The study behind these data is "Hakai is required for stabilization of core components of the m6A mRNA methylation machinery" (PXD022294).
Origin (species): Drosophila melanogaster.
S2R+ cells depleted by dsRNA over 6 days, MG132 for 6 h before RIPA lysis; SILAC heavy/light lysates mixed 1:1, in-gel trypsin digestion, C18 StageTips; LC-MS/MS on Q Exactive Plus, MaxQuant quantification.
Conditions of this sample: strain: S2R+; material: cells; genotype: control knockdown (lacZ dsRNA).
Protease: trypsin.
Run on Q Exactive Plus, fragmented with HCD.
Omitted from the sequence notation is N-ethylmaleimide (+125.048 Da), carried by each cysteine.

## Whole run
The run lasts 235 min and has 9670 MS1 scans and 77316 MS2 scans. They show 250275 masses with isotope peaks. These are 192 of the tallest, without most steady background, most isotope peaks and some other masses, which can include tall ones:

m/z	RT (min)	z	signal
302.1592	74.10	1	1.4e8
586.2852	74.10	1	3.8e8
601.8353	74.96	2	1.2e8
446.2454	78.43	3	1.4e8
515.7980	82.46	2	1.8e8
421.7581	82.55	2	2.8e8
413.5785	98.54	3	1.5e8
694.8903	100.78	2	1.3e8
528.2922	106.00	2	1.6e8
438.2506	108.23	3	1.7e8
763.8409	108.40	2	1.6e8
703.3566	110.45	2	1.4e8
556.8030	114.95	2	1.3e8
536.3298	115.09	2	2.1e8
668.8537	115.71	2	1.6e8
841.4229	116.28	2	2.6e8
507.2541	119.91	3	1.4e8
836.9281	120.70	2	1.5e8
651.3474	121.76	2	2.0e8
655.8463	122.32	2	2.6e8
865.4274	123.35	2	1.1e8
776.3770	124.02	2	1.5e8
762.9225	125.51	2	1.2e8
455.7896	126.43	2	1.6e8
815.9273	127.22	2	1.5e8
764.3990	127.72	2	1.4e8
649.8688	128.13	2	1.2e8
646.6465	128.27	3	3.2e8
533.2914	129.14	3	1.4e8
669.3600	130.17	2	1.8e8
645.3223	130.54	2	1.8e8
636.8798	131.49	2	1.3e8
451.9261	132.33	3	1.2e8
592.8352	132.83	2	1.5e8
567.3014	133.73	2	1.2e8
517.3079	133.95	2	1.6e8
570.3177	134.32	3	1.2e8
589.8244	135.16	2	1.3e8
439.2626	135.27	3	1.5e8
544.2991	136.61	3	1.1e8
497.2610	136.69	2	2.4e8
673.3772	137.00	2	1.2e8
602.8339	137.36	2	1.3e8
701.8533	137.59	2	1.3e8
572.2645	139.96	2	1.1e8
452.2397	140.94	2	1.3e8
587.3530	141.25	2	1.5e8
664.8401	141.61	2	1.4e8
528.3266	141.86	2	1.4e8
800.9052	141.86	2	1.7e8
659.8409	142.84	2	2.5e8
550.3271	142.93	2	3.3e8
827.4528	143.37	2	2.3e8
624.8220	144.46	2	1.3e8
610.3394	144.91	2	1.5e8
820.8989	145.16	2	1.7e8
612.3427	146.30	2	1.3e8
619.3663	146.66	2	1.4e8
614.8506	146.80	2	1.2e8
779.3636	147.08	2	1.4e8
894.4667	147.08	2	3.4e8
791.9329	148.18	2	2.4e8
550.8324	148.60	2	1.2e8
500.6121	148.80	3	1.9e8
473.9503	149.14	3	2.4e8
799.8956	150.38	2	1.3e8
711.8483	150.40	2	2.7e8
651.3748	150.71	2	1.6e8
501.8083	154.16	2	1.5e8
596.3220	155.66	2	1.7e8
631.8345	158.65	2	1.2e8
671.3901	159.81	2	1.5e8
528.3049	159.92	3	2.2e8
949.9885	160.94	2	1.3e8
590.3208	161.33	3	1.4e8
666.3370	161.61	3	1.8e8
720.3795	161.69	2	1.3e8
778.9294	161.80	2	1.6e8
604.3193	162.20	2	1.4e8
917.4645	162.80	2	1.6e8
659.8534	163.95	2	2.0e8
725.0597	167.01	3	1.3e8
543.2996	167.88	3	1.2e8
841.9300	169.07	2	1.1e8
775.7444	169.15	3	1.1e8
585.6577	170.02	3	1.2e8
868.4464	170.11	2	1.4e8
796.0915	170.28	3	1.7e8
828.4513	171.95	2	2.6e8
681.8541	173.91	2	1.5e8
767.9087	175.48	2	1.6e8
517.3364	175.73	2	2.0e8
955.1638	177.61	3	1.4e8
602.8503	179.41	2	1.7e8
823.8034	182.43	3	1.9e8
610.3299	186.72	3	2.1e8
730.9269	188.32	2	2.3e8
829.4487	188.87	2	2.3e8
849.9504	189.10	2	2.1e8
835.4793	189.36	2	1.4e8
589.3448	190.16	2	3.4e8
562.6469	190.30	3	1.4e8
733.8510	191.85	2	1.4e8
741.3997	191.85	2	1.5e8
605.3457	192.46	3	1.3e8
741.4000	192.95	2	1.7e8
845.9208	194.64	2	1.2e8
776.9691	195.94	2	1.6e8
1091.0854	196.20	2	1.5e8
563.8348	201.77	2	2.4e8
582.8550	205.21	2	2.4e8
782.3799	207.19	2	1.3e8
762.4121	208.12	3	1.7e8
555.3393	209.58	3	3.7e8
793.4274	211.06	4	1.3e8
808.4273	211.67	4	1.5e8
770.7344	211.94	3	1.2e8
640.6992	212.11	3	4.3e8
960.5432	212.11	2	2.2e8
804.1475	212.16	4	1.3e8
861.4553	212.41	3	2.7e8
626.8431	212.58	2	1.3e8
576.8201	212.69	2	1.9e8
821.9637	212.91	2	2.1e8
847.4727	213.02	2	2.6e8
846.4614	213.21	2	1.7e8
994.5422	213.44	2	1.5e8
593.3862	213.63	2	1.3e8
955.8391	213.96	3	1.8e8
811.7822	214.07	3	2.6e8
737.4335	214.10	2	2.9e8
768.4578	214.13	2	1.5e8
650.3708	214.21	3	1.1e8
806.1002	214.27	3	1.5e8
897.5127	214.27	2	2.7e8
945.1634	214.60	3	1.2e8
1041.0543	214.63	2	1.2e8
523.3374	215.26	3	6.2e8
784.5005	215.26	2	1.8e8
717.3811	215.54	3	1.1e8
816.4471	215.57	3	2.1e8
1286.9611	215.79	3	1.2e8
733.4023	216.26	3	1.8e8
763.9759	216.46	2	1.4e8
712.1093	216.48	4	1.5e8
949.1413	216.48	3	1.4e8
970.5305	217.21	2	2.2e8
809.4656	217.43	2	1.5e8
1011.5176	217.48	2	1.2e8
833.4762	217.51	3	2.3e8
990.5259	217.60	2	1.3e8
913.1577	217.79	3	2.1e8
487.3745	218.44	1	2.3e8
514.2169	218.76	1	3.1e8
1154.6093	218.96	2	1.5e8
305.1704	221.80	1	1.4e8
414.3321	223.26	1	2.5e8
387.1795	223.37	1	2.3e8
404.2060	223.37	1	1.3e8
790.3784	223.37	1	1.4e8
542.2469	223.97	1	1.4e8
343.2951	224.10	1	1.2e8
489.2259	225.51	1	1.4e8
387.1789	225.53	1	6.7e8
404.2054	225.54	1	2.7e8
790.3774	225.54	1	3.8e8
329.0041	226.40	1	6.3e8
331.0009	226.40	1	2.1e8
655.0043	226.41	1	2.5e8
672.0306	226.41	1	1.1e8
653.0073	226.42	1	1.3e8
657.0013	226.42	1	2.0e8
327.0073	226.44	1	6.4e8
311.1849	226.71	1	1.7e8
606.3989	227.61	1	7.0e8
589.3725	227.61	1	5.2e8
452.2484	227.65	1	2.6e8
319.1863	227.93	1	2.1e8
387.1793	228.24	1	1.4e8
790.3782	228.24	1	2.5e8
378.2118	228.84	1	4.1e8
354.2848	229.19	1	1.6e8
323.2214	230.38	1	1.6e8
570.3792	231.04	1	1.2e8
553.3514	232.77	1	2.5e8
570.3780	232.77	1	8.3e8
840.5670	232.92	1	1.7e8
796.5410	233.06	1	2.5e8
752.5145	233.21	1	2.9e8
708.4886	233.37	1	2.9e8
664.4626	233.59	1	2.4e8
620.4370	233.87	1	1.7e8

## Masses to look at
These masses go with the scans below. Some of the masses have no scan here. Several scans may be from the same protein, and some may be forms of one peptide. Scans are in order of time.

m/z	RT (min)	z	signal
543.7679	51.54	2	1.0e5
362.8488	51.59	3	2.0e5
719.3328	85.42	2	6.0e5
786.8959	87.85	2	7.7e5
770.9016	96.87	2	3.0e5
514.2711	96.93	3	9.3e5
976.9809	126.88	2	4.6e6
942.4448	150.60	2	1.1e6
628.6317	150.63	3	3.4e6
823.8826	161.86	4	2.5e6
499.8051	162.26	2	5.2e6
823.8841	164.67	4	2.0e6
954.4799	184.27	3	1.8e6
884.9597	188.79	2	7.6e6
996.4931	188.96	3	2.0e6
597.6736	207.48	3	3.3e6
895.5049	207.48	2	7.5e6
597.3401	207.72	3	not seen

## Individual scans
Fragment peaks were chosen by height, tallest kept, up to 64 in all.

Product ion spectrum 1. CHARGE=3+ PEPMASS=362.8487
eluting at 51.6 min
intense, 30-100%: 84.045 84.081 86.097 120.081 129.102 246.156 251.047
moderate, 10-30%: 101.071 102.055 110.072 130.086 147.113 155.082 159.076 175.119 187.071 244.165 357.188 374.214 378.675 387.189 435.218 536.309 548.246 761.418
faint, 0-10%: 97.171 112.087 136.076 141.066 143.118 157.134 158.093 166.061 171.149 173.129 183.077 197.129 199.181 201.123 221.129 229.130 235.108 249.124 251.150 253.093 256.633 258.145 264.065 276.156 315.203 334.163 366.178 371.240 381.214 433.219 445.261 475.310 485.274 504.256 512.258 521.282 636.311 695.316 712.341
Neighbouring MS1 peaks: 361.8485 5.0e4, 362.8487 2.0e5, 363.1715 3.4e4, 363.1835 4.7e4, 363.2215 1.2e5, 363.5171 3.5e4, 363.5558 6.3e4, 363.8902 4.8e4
Top hit: EAIHDFQAR
Estimated confidence: 0.99
Source protein: Structural maintenance of chromosomes protein 5 (SMC5, Q7YU66)
Fragment annotation:
86.097  imm. L/I
120.081  imm. F
84.045  imm. E-H2O
246.156  y2+
110.072  imm. H
357.188  y3-NH3+
175.119  y1+
387.189  y6++
378.675  y6-NH3++
548.246  b5-H2O+
374.214  y3+
435.218  y7-NH3++
101.071  imm. Q
102.055  a1+
636.311  y5+
183.077  b2-H2O+
253.093  HD internal
251.150  IH internal
433.219  b4-H2O+
112.087  imm. R-NH3
521.282  y4+
366.178  IHD internal
695.316  b6-H2O+
158.093  y1-NH3+
504.256  y4-NH3+
229.130  y2-NH3+

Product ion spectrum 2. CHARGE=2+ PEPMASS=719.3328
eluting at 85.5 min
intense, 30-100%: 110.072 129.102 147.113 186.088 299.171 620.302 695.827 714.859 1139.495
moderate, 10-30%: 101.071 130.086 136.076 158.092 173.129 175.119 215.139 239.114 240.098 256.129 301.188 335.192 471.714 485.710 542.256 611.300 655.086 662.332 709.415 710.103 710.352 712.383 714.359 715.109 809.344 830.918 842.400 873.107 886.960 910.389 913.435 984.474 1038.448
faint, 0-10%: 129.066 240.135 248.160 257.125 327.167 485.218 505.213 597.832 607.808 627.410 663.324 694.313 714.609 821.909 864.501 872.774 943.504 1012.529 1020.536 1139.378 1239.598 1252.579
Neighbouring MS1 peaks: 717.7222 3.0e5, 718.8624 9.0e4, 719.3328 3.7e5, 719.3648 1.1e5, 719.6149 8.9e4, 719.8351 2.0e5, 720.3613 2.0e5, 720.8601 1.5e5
Top hit: NAITQTDNEFER
Estimated confidence: 0.99
Source protein: Structural maintenance of chromosomes protein 5 (SMC5, Q7YU66)
Fragment annotation:
1139.495  y9+
186.088  b2+
299.171  b3+
910.389  y7+
101.071  imm. Q
158.092  a2+
175.119  y1+
1038.448  y8+
809.344  y6+
694.313  y5+
1252.579  y10+

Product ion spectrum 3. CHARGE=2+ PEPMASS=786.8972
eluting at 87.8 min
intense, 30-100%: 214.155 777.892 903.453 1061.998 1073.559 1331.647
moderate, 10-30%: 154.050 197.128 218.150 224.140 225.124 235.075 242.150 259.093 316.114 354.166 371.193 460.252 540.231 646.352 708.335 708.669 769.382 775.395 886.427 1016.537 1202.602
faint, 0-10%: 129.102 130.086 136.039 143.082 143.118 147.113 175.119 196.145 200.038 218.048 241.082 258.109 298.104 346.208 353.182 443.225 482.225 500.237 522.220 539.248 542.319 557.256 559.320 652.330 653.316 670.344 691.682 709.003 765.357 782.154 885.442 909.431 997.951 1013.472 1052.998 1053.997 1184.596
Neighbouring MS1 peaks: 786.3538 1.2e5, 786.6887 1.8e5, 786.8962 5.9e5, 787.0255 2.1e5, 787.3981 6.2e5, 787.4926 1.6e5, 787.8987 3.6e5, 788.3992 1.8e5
Top hit: QLEEGIQESVNQAK
Estimated confidence: 0.99
Source protein: Structural maintenance of chromosomes protein 5 (SMC5, Q7YU66)
Fragment annotation:
777.892  parent-H2O++
903.453  y8+
1073.559  y10+
214.155  a2+
1331.647  y12+
775.395  y7+
242.150  b2+
646.352  y6+
1202.602  y11+
886.427  y8-NH3+
460.252  y4+
540.231  b5-NH3+
225.124  b2-NH3+
354.166  b3-NH3+
316.114  EEG internal
218.150  y2+
371.193  b3+
224.140  b2-H2O+
259.093  EE internal
1016.537  y9+
147.113  y1+
539.248  b5-H2O+
129.102  y1-H2O+
559.320  y5+
482.225  b4-H2O+
353.182  b3-H2O+
258.109  QE internal
298.104  EEG-H2O internal
130.086  y1-NH3+
557.256  b5+
241.082  EE-H2O internal
653.316  b6-NH3+
909.431  b8-H2O+
652.330  b6-H2O+
443.225  y4-NH3+
885.442  y8-H2O+
1184.596  y11-H2O+
500.237  b4+
346.208  y3+
670.344  b6+

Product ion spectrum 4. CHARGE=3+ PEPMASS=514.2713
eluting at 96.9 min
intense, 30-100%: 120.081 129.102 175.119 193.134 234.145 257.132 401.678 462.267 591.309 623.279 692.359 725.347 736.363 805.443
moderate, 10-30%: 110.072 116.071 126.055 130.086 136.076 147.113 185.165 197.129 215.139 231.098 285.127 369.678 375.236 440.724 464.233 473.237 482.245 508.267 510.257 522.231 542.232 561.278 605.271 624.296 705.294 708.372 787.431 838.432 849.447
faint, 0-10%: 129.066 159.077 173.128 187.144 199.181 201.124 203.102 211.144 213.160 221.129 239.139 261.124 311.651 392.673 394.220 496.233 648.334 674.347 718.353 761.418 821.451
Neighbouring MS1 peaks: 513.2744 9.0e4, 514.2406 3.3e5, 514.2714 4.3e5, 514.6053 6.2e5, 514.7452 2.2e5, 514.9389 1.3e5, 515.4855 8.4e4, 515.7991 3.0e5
Top hit: YRSDTILTESSIR
Estimated confidence: 0.99
Source protein: Structural maintenance of chromosomes protein 5 (SMC5, Q7YU66)
Fragment annotation:
736.363  b6+
692.359  y6+
462.267  y4+
623.279  b5+
591.309  y5+
805.443  y7+
175.119  y1+
508.267  parent-H2O+++
849.447  b7+
787.431  y7-H2O+
136.076  imm. Y
375.236  y3+
708.372  a6+
522.231  b4+
605.271  b5-H2O+
821.451  a7+
394.220  y7-H2O++
674.347  y6-H2O+
718.353  b6-H2O+

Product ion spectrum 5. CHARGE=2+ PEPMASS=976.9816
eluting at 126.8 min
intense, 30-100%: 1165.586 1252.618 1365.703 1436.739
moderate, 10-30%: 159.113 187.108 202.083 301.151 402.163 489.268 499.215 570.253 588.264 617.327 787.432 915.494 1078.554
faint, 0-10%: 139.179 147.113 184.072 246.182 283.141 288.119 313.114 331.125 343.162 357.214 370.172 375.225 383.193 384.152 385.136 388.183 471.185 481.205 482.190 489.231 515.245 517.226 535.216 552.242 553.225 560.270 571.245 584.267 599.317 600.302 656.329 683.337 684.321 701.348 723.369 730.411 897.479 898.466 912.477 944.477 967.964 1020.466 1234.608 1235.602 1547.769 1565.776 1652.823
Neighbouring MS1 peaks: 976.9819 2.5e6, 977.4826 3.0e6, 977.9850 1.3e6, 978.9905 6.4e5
Top hit: SVNSEAISSYQGLQNEVK
Estimated confidence: 0.99
Source protein: Structural maintenance of chromosomes protein 5 (SMC5, Q7YU66)
Fragment annotation:
1252.618  y11+
1436.739  y13+
1365.703  y12+
1165.586  y10+
787.432  y7+
570.253  b6-H2O+
1078.554  y9+
402.163  NSEA internal
588.264  b6+
499.215  b5-H2O+
301.151  b3+
617.327  y5+
489.268  y4+
187.108  b2+
202.083  NS internal
915.494  y8+
159.113  a2+
683.337  b7-H2O+
147.113  y1+
331.125  NSE internal
246.182  y2+
288.119  SEA internal
898.466  y8-NH3+
701.348  b7+
388.183  b4+
517.226  b5+
1235.602  y11-NH3+
1652.823  y15+
684.321  b7-NH3+
1565.776  y14+
313.114  NSE-H2O internal
370.172  b4-H2O+
730.411  y6+
600.302  y5-NH3+
357.214  y3-H2O+
343.162  NEV internal
897.479  y8-H2O+
1234.608  y11-H2O+
184.072  NS-H2O internal
599.317  y5-H2O+
375.225  y3+
1020.466  b10-H2O+
560.270  a6+
1547.769  y14-H2O+
283.141  b3-H2O+
489.231  a5+

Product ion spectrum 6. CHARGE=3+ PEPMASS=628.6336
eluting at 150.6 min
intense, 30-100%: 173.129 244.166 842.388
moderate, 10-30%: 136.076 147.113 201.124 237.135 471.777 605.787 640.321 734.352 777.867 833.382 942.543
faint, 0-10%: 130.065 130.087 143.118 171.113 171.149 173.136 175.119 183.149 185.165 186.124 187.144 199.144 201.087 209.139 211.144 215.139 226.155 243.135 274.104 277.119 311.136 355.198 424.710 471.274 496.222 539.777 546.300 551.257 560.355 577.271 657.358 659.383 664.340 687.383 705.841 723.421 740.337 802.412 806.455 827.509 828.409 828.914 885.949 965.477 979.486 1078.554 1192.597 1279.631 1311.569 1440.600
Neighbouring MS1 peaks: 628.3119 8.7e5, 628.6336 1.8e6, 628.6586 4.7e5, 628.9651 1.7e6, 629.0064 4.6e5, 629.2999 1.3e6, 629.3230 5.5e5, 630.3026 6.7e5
Top hit: SIESGMSNLYDKWEPK
Estimated confidence: 0.99
Source protein: Structural maintenance of chromosomes protein 5 (SMC5, Q7YU66)
Fragment annotation:
173.129  a2+
244.166  y2+
842.388  y14++
201.124  b2+
136.076  imm. Y
777.867  y13++
147.113  y1+
833.382  y14-H2O++
640.321  y10++
734.352  y12++
130.087  y1-NH3+
965.477  y7+
226.155  y2-H2O+
355.198  y3-H2O+
215.139  IE-CO internal
687.383  y5+
1078.554  y8+
1279.631  y10+
705.841  y11++
274.104  ESG internal
802.412  y6+
1192.597  y9+
243.135  IE internal
539.777  y8++

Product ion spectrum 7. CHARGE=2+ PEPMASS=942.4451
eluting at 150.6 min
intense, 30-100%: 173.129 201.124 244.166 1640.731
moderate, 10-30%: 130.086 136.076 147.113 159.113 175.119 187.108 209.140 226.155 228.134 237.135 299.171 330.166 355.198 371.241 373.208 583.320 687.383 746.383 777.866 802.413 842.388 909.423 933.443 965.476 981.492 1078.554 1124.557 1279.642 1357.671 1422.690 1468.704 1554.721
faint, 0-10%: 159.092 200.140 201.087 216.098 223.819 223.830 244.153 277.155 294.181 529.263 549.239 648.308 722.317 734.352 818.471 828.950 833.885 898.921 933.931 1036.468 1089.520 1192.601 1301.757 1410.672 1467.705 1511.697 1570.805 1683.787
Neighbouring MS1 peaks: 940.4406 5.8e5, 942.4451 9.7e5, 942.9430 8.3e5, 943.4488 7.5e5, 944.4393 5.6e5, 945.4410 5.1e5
Same neutral mass as scan 6, at another charge and at about the same time. The peaks in common include that scan's y6+, y7+, y8+, y9+, y10+, y12++, y13++ and y14++.
Top hit: SIESGMSNLYDKWEPK
Estimated confidence: 0.99
Source protein: Structural maintenance of chromosomes protein 5 (SMC5, Q7YU66)
Fragment annotation:
244.166  y2+
173.129  a2+
201.124  b2+
1640.731  b14+
777.866  y13++
147.113  y1+
842.388  y14++
1279.642  y10+
687.383  y5+
355.198  y3-H2O+
226.155  y2-H2O+
228.134  NL internal
1554.721  y13+
965.476  y7+
130.086  y1-NH3+
933.443  parent-H2O++
136.076  imm. Y
330.166  b3+
1078.554  y8+
373.208  y3+
802.413  y6+
1468.704  y12+ M+1
1467.705  y12+
1511.697  b13+
1192.601  y9+
1410.672  y11+
277.155  LY internal
933.931  parent-NH3++
159.092  imm. W
200.140  NL-CO internal
734.352  y12++

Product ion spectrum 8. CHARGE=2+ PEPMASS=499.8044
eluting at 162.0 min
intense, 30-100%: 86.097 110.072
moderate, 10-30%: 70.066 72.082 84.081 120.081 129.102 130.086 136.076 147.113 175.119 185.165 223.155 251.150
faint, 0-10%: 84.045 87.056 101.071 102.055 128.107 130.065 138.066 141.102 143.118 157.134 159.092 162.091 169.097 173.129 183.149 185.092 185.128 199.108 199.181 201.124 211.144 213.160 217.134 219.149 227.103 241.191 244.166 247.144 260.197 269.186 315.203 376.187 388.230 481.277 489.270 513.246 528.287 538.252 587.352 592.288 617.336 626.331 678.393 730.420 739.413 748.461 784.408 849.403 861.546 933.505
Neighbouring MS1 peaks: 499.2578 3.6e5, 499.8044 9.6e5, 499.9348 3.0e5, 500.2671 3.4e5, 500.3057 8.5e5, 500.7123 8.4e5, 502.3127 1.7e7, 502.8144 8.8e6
Top hit: HIFDLLLK
Estimated confidence: 0.99
Source protein: Structural maintenance of chromosomes protein 5 (SMC5, Q7YU66)
Fragment annotation:
86.097  imm. L/I
110.072  imm. H
120.081  imm. F
129.102  y1-H2O+
147.113  y1+
223.155  a2+
251.150  b2+
84.081  imm. K-NH3
130.086  y1-NH3+
748.461  y6+
260.197  y2+
739.413  b6+
626.331  b5+
861.546  y7+
376.187  IFD internal
513.246  b4+
489.270  IFDL internal

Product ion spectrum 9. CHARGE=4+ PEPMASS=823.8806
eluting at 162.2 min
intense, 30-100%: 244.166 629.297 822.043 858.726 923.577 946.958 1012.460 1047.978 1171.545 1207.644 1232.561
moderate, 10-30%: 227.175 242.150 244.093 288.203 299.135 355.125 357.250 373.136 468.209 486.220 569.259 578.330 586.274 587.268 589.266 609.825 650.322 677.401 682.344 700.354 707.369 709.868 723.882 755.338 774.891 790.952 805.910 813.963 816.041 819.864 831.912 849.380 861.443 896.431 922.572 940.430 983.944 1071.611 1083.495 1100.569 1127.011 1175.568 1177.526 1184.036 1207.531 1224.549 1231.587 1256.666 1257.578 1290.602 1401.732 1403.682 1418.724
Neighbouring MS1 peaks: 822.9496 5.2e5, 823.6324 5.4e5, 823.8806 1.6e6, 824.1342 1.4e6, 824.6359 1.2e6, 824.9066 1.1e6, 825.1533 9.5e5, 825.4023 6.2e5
Top hit: TIEDQLQ[Deamidated]PNSAAGSGALEHDPCCLYRPR
Estimated confidence: 0.50
Next best: TIEDQLQPNSAAGSGALEHDPCCLYRPR via the M+1 peak (confidence 0.35)
Either deamidation, or the instrument picked a heavier isotope.
Source protein: a variant or close relative of HEAT repeat-containing protein 5A (Heatr5, A0A0B4KGF6)
Fragment annotation for the first candidate:
1232.561  y21++
822.043  y21+++
1047.978  y17++
629.297  y8++
1012.460  y16++
1127.011  y19++
1257.578  y8+
355.125  EDQ-H2O internal
242.150  QL internal
1083.495  y18++
373.136  EDQ internal
244.093  DQ internal
940.430  y14++
755.338  y10++
700.354  b6+
983.944  y15++
569.259  b5-H2O+
1184.036  y20++
682.344  b6-H2O+
587.268  b5+
819.864  y11++
299.135  PNS internal
486.220  IEDQ internal

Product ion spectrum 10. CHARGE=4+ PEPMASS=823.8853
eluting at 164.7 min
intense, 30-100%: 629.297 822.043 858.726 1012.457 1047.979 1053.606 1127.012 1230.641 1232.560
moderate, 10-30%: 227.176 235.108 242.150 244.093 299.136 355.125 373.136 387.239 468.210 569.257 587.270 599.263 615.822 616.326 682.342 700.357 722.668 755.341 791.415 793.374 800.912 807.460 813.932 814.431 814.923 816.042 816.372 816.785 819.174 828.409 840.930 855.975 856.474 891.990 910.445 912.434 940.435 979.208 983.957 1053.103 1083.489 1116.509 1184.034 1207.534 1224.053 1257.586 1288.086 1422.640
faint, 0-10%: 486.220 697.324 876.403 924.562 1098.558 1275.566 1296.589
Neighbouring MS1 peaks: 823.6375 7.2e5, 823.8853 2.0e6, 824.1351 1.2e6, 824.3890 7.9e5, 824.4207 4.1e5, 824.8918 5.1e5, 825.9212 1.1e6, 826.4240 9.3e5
Top hit: TIEDQLQPNSAAGSGALEHDPCCLYRPR via the M+1 peak
Estimated confidence: 0.90
Source protein: a variant or close relative of HEAT repeat-containing protein 5A (Heatr5, A0A0B4KGF6)
Fragment annotation:
822.043  y21+++
1232.560  y21++
629.297  y8++
1012.457  y16++
1047.979  y17++
1127.012  y19++
355.125  EDQ-H2O internal
1257.586  y8+
1083.489  y18++
682.342  b6-H2O+
373.136  EDQ internal
569.257  b5-H2O+
755.341  y10++
1184.034  y20++
244.093  DQ internal
940.435  y14++
242.150  QL internal
587.270  b5+
700.357  b6+
828.409  b7+
983.957  y15++
1288.086  y22-NH3++
1224.053  y21-NH3++
299.136  PNS internal
722.668  y18+++
486.220  IEDQ internal
876.403  y12++
1296.589  y22++

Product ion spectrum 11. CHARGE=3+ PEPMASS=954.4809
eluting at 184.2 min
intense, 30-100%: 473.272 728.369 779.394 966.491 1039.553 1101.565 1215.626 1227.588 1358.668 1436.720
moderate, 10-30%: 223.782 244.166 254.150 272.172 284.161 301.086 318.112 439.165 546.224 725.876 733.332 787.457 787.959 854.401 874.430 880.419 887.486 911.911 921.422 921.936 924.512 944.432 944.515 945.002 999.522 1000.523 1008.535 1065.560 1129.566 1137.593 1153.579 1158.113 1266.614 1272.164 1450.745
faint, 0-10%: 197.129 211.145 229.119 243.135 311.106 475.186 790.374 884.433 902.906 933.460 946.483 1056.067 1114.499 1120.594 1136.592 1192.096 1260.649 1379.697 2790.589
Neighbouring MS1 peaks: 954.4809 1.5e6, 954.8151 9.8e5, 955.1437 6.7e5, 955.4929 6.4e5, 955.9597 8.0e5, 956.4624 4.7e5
Top hit: LCASYSIHNIPIGTEAVGNYTSSIPK via the M+1 peak
Estimated confidence: 0.90
Source protein: Structural maintenance of chromosomes protein 5 (SMC5, Q7YU66)
Fragment annotation:
966.491  y9+
1227.588  b10+
1215.626  y23-H2O++
244.166  y2+
854.401  b15-NH3++
1065.560  y10+
999.522  y19++
1137.593  y11+ M+1
1136.592  y11+
1114.499  b9+
1056.067  y20++

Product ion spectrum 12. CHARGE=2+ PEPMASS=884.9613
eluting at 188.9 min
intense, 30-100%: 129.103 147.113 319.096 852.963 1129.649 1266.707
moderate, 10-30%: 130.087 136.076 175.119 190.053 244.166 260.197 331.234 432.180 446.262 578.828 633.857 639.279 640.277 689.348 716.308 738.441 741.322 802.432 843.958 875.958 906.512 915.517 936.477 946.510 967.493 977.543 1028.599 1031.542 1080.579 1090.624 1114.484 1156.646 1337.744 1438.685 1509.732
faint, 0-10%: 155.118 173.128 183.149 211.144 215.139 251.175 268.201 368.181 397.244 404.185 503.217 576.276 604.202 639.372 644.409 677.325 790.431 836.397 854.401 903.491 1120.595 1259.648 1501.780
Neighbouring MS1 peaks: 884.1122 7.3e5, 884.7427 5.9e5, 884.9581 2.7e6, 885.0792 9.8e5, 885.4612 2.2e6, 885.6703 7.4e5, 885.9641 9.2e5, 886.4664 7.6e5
Top hit: [Acetyl]-M[Oxidation]ELAHTLILNEDALK
Estimated confidence: 0.99
Source protein: HEAT repeat-containing protein 5A (Heatr5, A0A0B4KGF6)
Fragment annotation:
852.963  parent-CH4SO++
319.096  b2+
129.103  y1-H2O+
147.113  y1+
1266.707  y11+
1129.649  y10+
190.053  b1+
967.493  b8+
1028.599  y9+
432.180  b3+
875.958  parent-H2O++
633.857  y11++
802.432  y7+
915.517  y8+
1337.744  y12+
260.197  y2+
130.087  y1-NH3+
640.277  b5+
331.234  y3+
689.348  y6+
1080.579  b9+
446.262  y4+
741.322  b6+
1438.685  b12+
1509.732  b13+
854.401  b7+
503.217  b4+
368.181  b3-CH4SO+
404.185  a3+
576.276  b5-CH4SO+
903.491  b8-CH4SO+
836.397  b7-H2O+
215.139  TL internal
790.431  y14++
677.325  b6-CH4SO+

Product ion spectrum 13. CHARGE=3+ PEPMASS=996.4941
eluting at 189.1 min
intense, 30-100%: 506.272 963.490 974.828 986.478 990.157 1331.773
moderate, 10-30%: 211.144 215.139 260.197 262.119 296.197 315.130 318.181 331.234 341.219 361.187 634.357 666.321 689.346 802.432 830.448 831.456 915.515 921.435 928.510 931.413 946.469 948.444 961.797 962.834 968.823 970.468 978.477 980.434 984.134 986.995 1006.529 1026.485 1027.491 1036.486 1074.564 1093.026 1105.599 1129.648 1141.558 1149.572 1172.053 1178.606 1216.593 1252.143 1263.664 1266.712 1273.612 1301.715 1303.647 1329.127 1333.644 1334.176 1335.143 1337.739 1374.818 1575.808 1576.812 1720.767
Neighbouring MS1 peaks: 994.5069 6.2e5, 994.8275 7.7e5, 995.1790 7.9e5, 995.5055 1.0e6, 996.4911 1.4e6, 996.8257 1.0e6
Relative to scan 12, the neutral mass is about 1218.55 Da heavier. Recurring here: that scan's y2+, y3+, y6+, y7+, y8+, y10+, y11+ and y12+.
Top hit: RSETEEEAISEM[Oxidation]ELAHTLILNEDALK
Estimated confidence: 0.90
Source protein: HEAT repeat-containing protein 5A (Heatr5, A0A0B4KGF6)
Fragment annotation:
1266.712  y11+
1129.648  y10+
802.432  y7+
1337.739  y12+
1329.127  b23++
689.346  y6+
980.434  b17++
331.234  y3+
915.515  y8+
260.197  y2+

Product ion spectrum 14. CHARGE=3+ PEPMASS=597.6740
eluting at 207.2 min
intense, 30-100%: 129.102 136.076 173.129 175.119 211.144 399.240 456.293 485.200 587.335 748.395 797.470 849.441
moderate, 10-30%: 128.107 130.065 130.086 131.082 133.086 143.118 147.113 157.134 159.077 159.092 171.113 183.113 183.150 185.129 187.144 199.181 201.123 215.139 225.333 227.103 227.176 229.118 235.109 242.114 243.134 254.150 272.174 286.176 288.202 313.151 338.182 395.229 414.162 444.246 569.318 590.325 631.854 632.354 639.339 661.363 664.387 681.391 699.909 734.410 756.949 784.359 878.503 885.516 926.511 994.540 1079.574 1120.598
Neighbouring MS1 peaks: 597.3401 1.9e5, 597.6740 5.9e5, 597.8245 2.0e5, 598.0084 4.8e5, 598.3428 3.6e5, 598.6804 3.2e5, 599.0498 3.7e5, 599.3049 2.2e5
Top hit: SATALILASLTSANSTIR via the M+1 peak
Estimated confidence: 0.99
Source protein: a variant or close relative of HEAT repeat-containing protein 5A (Heatr5, A0A0B4KGF6)
Fragment annotation:
849.441  y8+
748.395  y7+
175.119  y1+
590.325  y5+
159.077  b2+
131.082  a2+
661.363  y6+
242.114  b3-H2O+
444.246  b5+
313.151  b4-H2O+
1120.598  y11+
288.202  y2+
286.176  TAL internal

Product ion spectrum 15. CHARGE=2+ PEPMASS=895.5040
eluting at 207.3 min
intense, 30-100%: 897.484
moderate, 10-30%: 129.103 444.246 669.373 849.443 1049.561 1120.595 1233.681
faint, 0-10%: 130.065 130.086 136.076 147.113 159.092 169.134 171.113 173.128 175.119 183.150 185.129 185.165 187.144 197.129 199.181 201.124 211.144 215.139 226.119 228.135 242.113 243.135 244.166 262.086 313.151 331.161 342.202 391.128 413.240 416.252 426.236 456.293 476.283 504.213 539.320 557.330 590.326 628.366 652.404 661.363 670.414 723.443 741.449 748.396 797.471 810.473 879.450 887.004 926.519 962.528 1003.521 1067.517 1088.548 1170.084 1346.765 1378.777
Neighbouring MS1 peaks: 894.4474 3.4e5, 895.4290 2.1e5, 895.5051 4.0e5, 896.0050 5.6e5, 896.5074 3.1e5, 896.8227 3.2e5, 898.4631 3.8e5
Top hit: SATALILASLTSANSTIR
Estimated confidence: 0.99
Source protein: a variant or close relative of HEAT repeat-containing protein 5A (Heatr5, A0A0B4KGF6)
Fragment annotation:
1120.595  y11+
1233.681  y12+
1049.561  y10+
849.443  y8+
444.246  b5+
748.396  y7+
557.330  b6+
426.236  b5-H2O+
175.119  y1+
962.528  y9+
187.144  LT-CO internal
539.320  b6-H2O+
1346.765  y13+
313.151  b4-H2O+
331.161  b4+
590.326  y5+
661.363  y6+
741.449  b8+
215.139  LT internal
201.124  SL internal
670.414  b7+
197.129  LT-H2O internal
652.404  b7-H2O+
185.129  AL internal
242.113  b3-H2O+
416.252  a5+
810.473  b9-H2O+
476.283  y4+
723.443  b8-H2O+
173.128  SL-CO internal

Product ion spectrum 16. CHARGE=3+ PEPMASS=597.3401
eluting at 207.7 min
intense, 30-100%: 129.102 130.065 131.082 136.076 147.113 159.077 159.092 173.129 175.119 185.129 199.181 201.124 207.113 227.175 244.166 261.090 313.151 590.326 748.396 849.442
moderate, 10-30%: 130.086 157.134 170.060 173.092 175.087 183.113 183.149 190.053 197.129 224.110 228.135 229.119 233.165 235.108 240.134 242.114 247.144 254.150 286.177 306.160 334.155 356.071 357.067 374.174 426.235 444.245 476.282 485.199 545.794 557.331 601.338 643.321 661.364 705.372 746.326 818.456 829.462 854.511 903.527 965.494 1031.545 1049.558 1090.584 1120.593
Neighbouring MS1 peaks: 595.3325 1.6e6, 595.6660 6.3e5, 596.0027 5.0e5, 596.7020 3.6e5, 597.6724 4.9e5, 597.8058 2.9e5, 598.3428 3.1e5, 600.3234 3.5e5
Same neutral mass as scan 15, at another charge and at about the same time. The peaks in common include scan 15's y1+, y4+, y5+, y6+, y7+, y8+, y10+ and y11+.
Top hit: SATALILASLTSANSTIR
Estimated confidence: 0.99
Source protein: a variant or close relative of HEAT repeat-containing protein 5A (Heatr5, A0A0B4KGF6)
Fragment annotation:
849.442  y8+
748.396  y7+
175.119  y1+
590.326  y5+
159.077  b2+
131.082  a2+
313.151  b4-H2O+
661.364  y6+
426.235  b5-H2O+
242.114  b3-H2O+
1031.545  y10-H2O+
557.331  b6+
1120.593  y11+
476.282  y4+
444.245  b5+
286.177  TAL internal
1049.558  y10+

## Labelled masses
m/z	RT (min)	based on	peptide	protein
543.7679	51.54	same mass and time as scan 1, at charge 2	EAIHDFQAR	SMC5
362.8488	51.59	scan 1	EAIHDFQAR	SMC5
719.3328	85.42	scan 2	NAITQTDNEFER	SMC5
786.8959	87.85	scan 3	QLEEGIQESVNQAK	SMC5
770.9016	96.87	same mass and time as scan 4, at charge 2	YRSDTILTESSIR	SMC5
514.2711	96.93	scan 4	YRSDTILTESSIR	SMC5
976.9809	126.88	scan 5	SVNSEAISSYQGLQNEVK	SMC5
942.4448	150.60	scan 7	SIESGMSNLYDKWEPK	SMC5
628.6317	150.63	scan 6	SIESGMSNLYDKWEPK	SMC5
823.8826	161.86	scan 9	TIEDQLQ[Deamidated]PNSAAGSGALEHDPCCLYRPR (uncertain)	a variant or close relative of Heatr5
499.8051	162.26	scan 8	HIFDLLLK	SMC5
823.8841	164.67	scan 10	TIEDQLQPNSAAGSGALEHDPCCLYRPR via the M+1 peak	a variant or close relative of Heatr5
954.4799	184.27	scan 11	LCASYSIHNIPIGTEAVGNYTSSIPK via the M+1 peak	SMC5
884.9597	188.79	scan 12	[Acetyl]-M[Oxidation]ELAHTLILNEDALK	Heatr5
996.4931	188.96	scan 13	RSETEEEAISEM[Oxidation]ELAHTLILNEDALK	Heatr5
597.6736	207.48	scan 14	SATALILASLTSANSTIR via the M+1 peak	a variant or close relative of Heatr5
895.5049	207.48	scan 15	SATALILASLTSANSTIR	a variant or close relative of Heatr5
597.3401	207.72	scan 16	SATALILASLTSANSTIR	a variant or close relative of Heatr5

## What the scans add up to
- Scans 1, 2, 3, 4, 5, 6, 7, 8 and 11: 8 peptides of Structural maintenance of chromosomes protein 5 (SMC5, Q7YU66). These scans cover residues 546-571, 590-602, 634-645, 818-826, 832-879 and 980-987 of its 1034 residues.
- Scans 9, 10, 12, 13, 14, 15 and 16: 4 peptides of HEAT repeat-containing protein 5A (Heatr5, A0A0B4KGF6) or of its close relatives.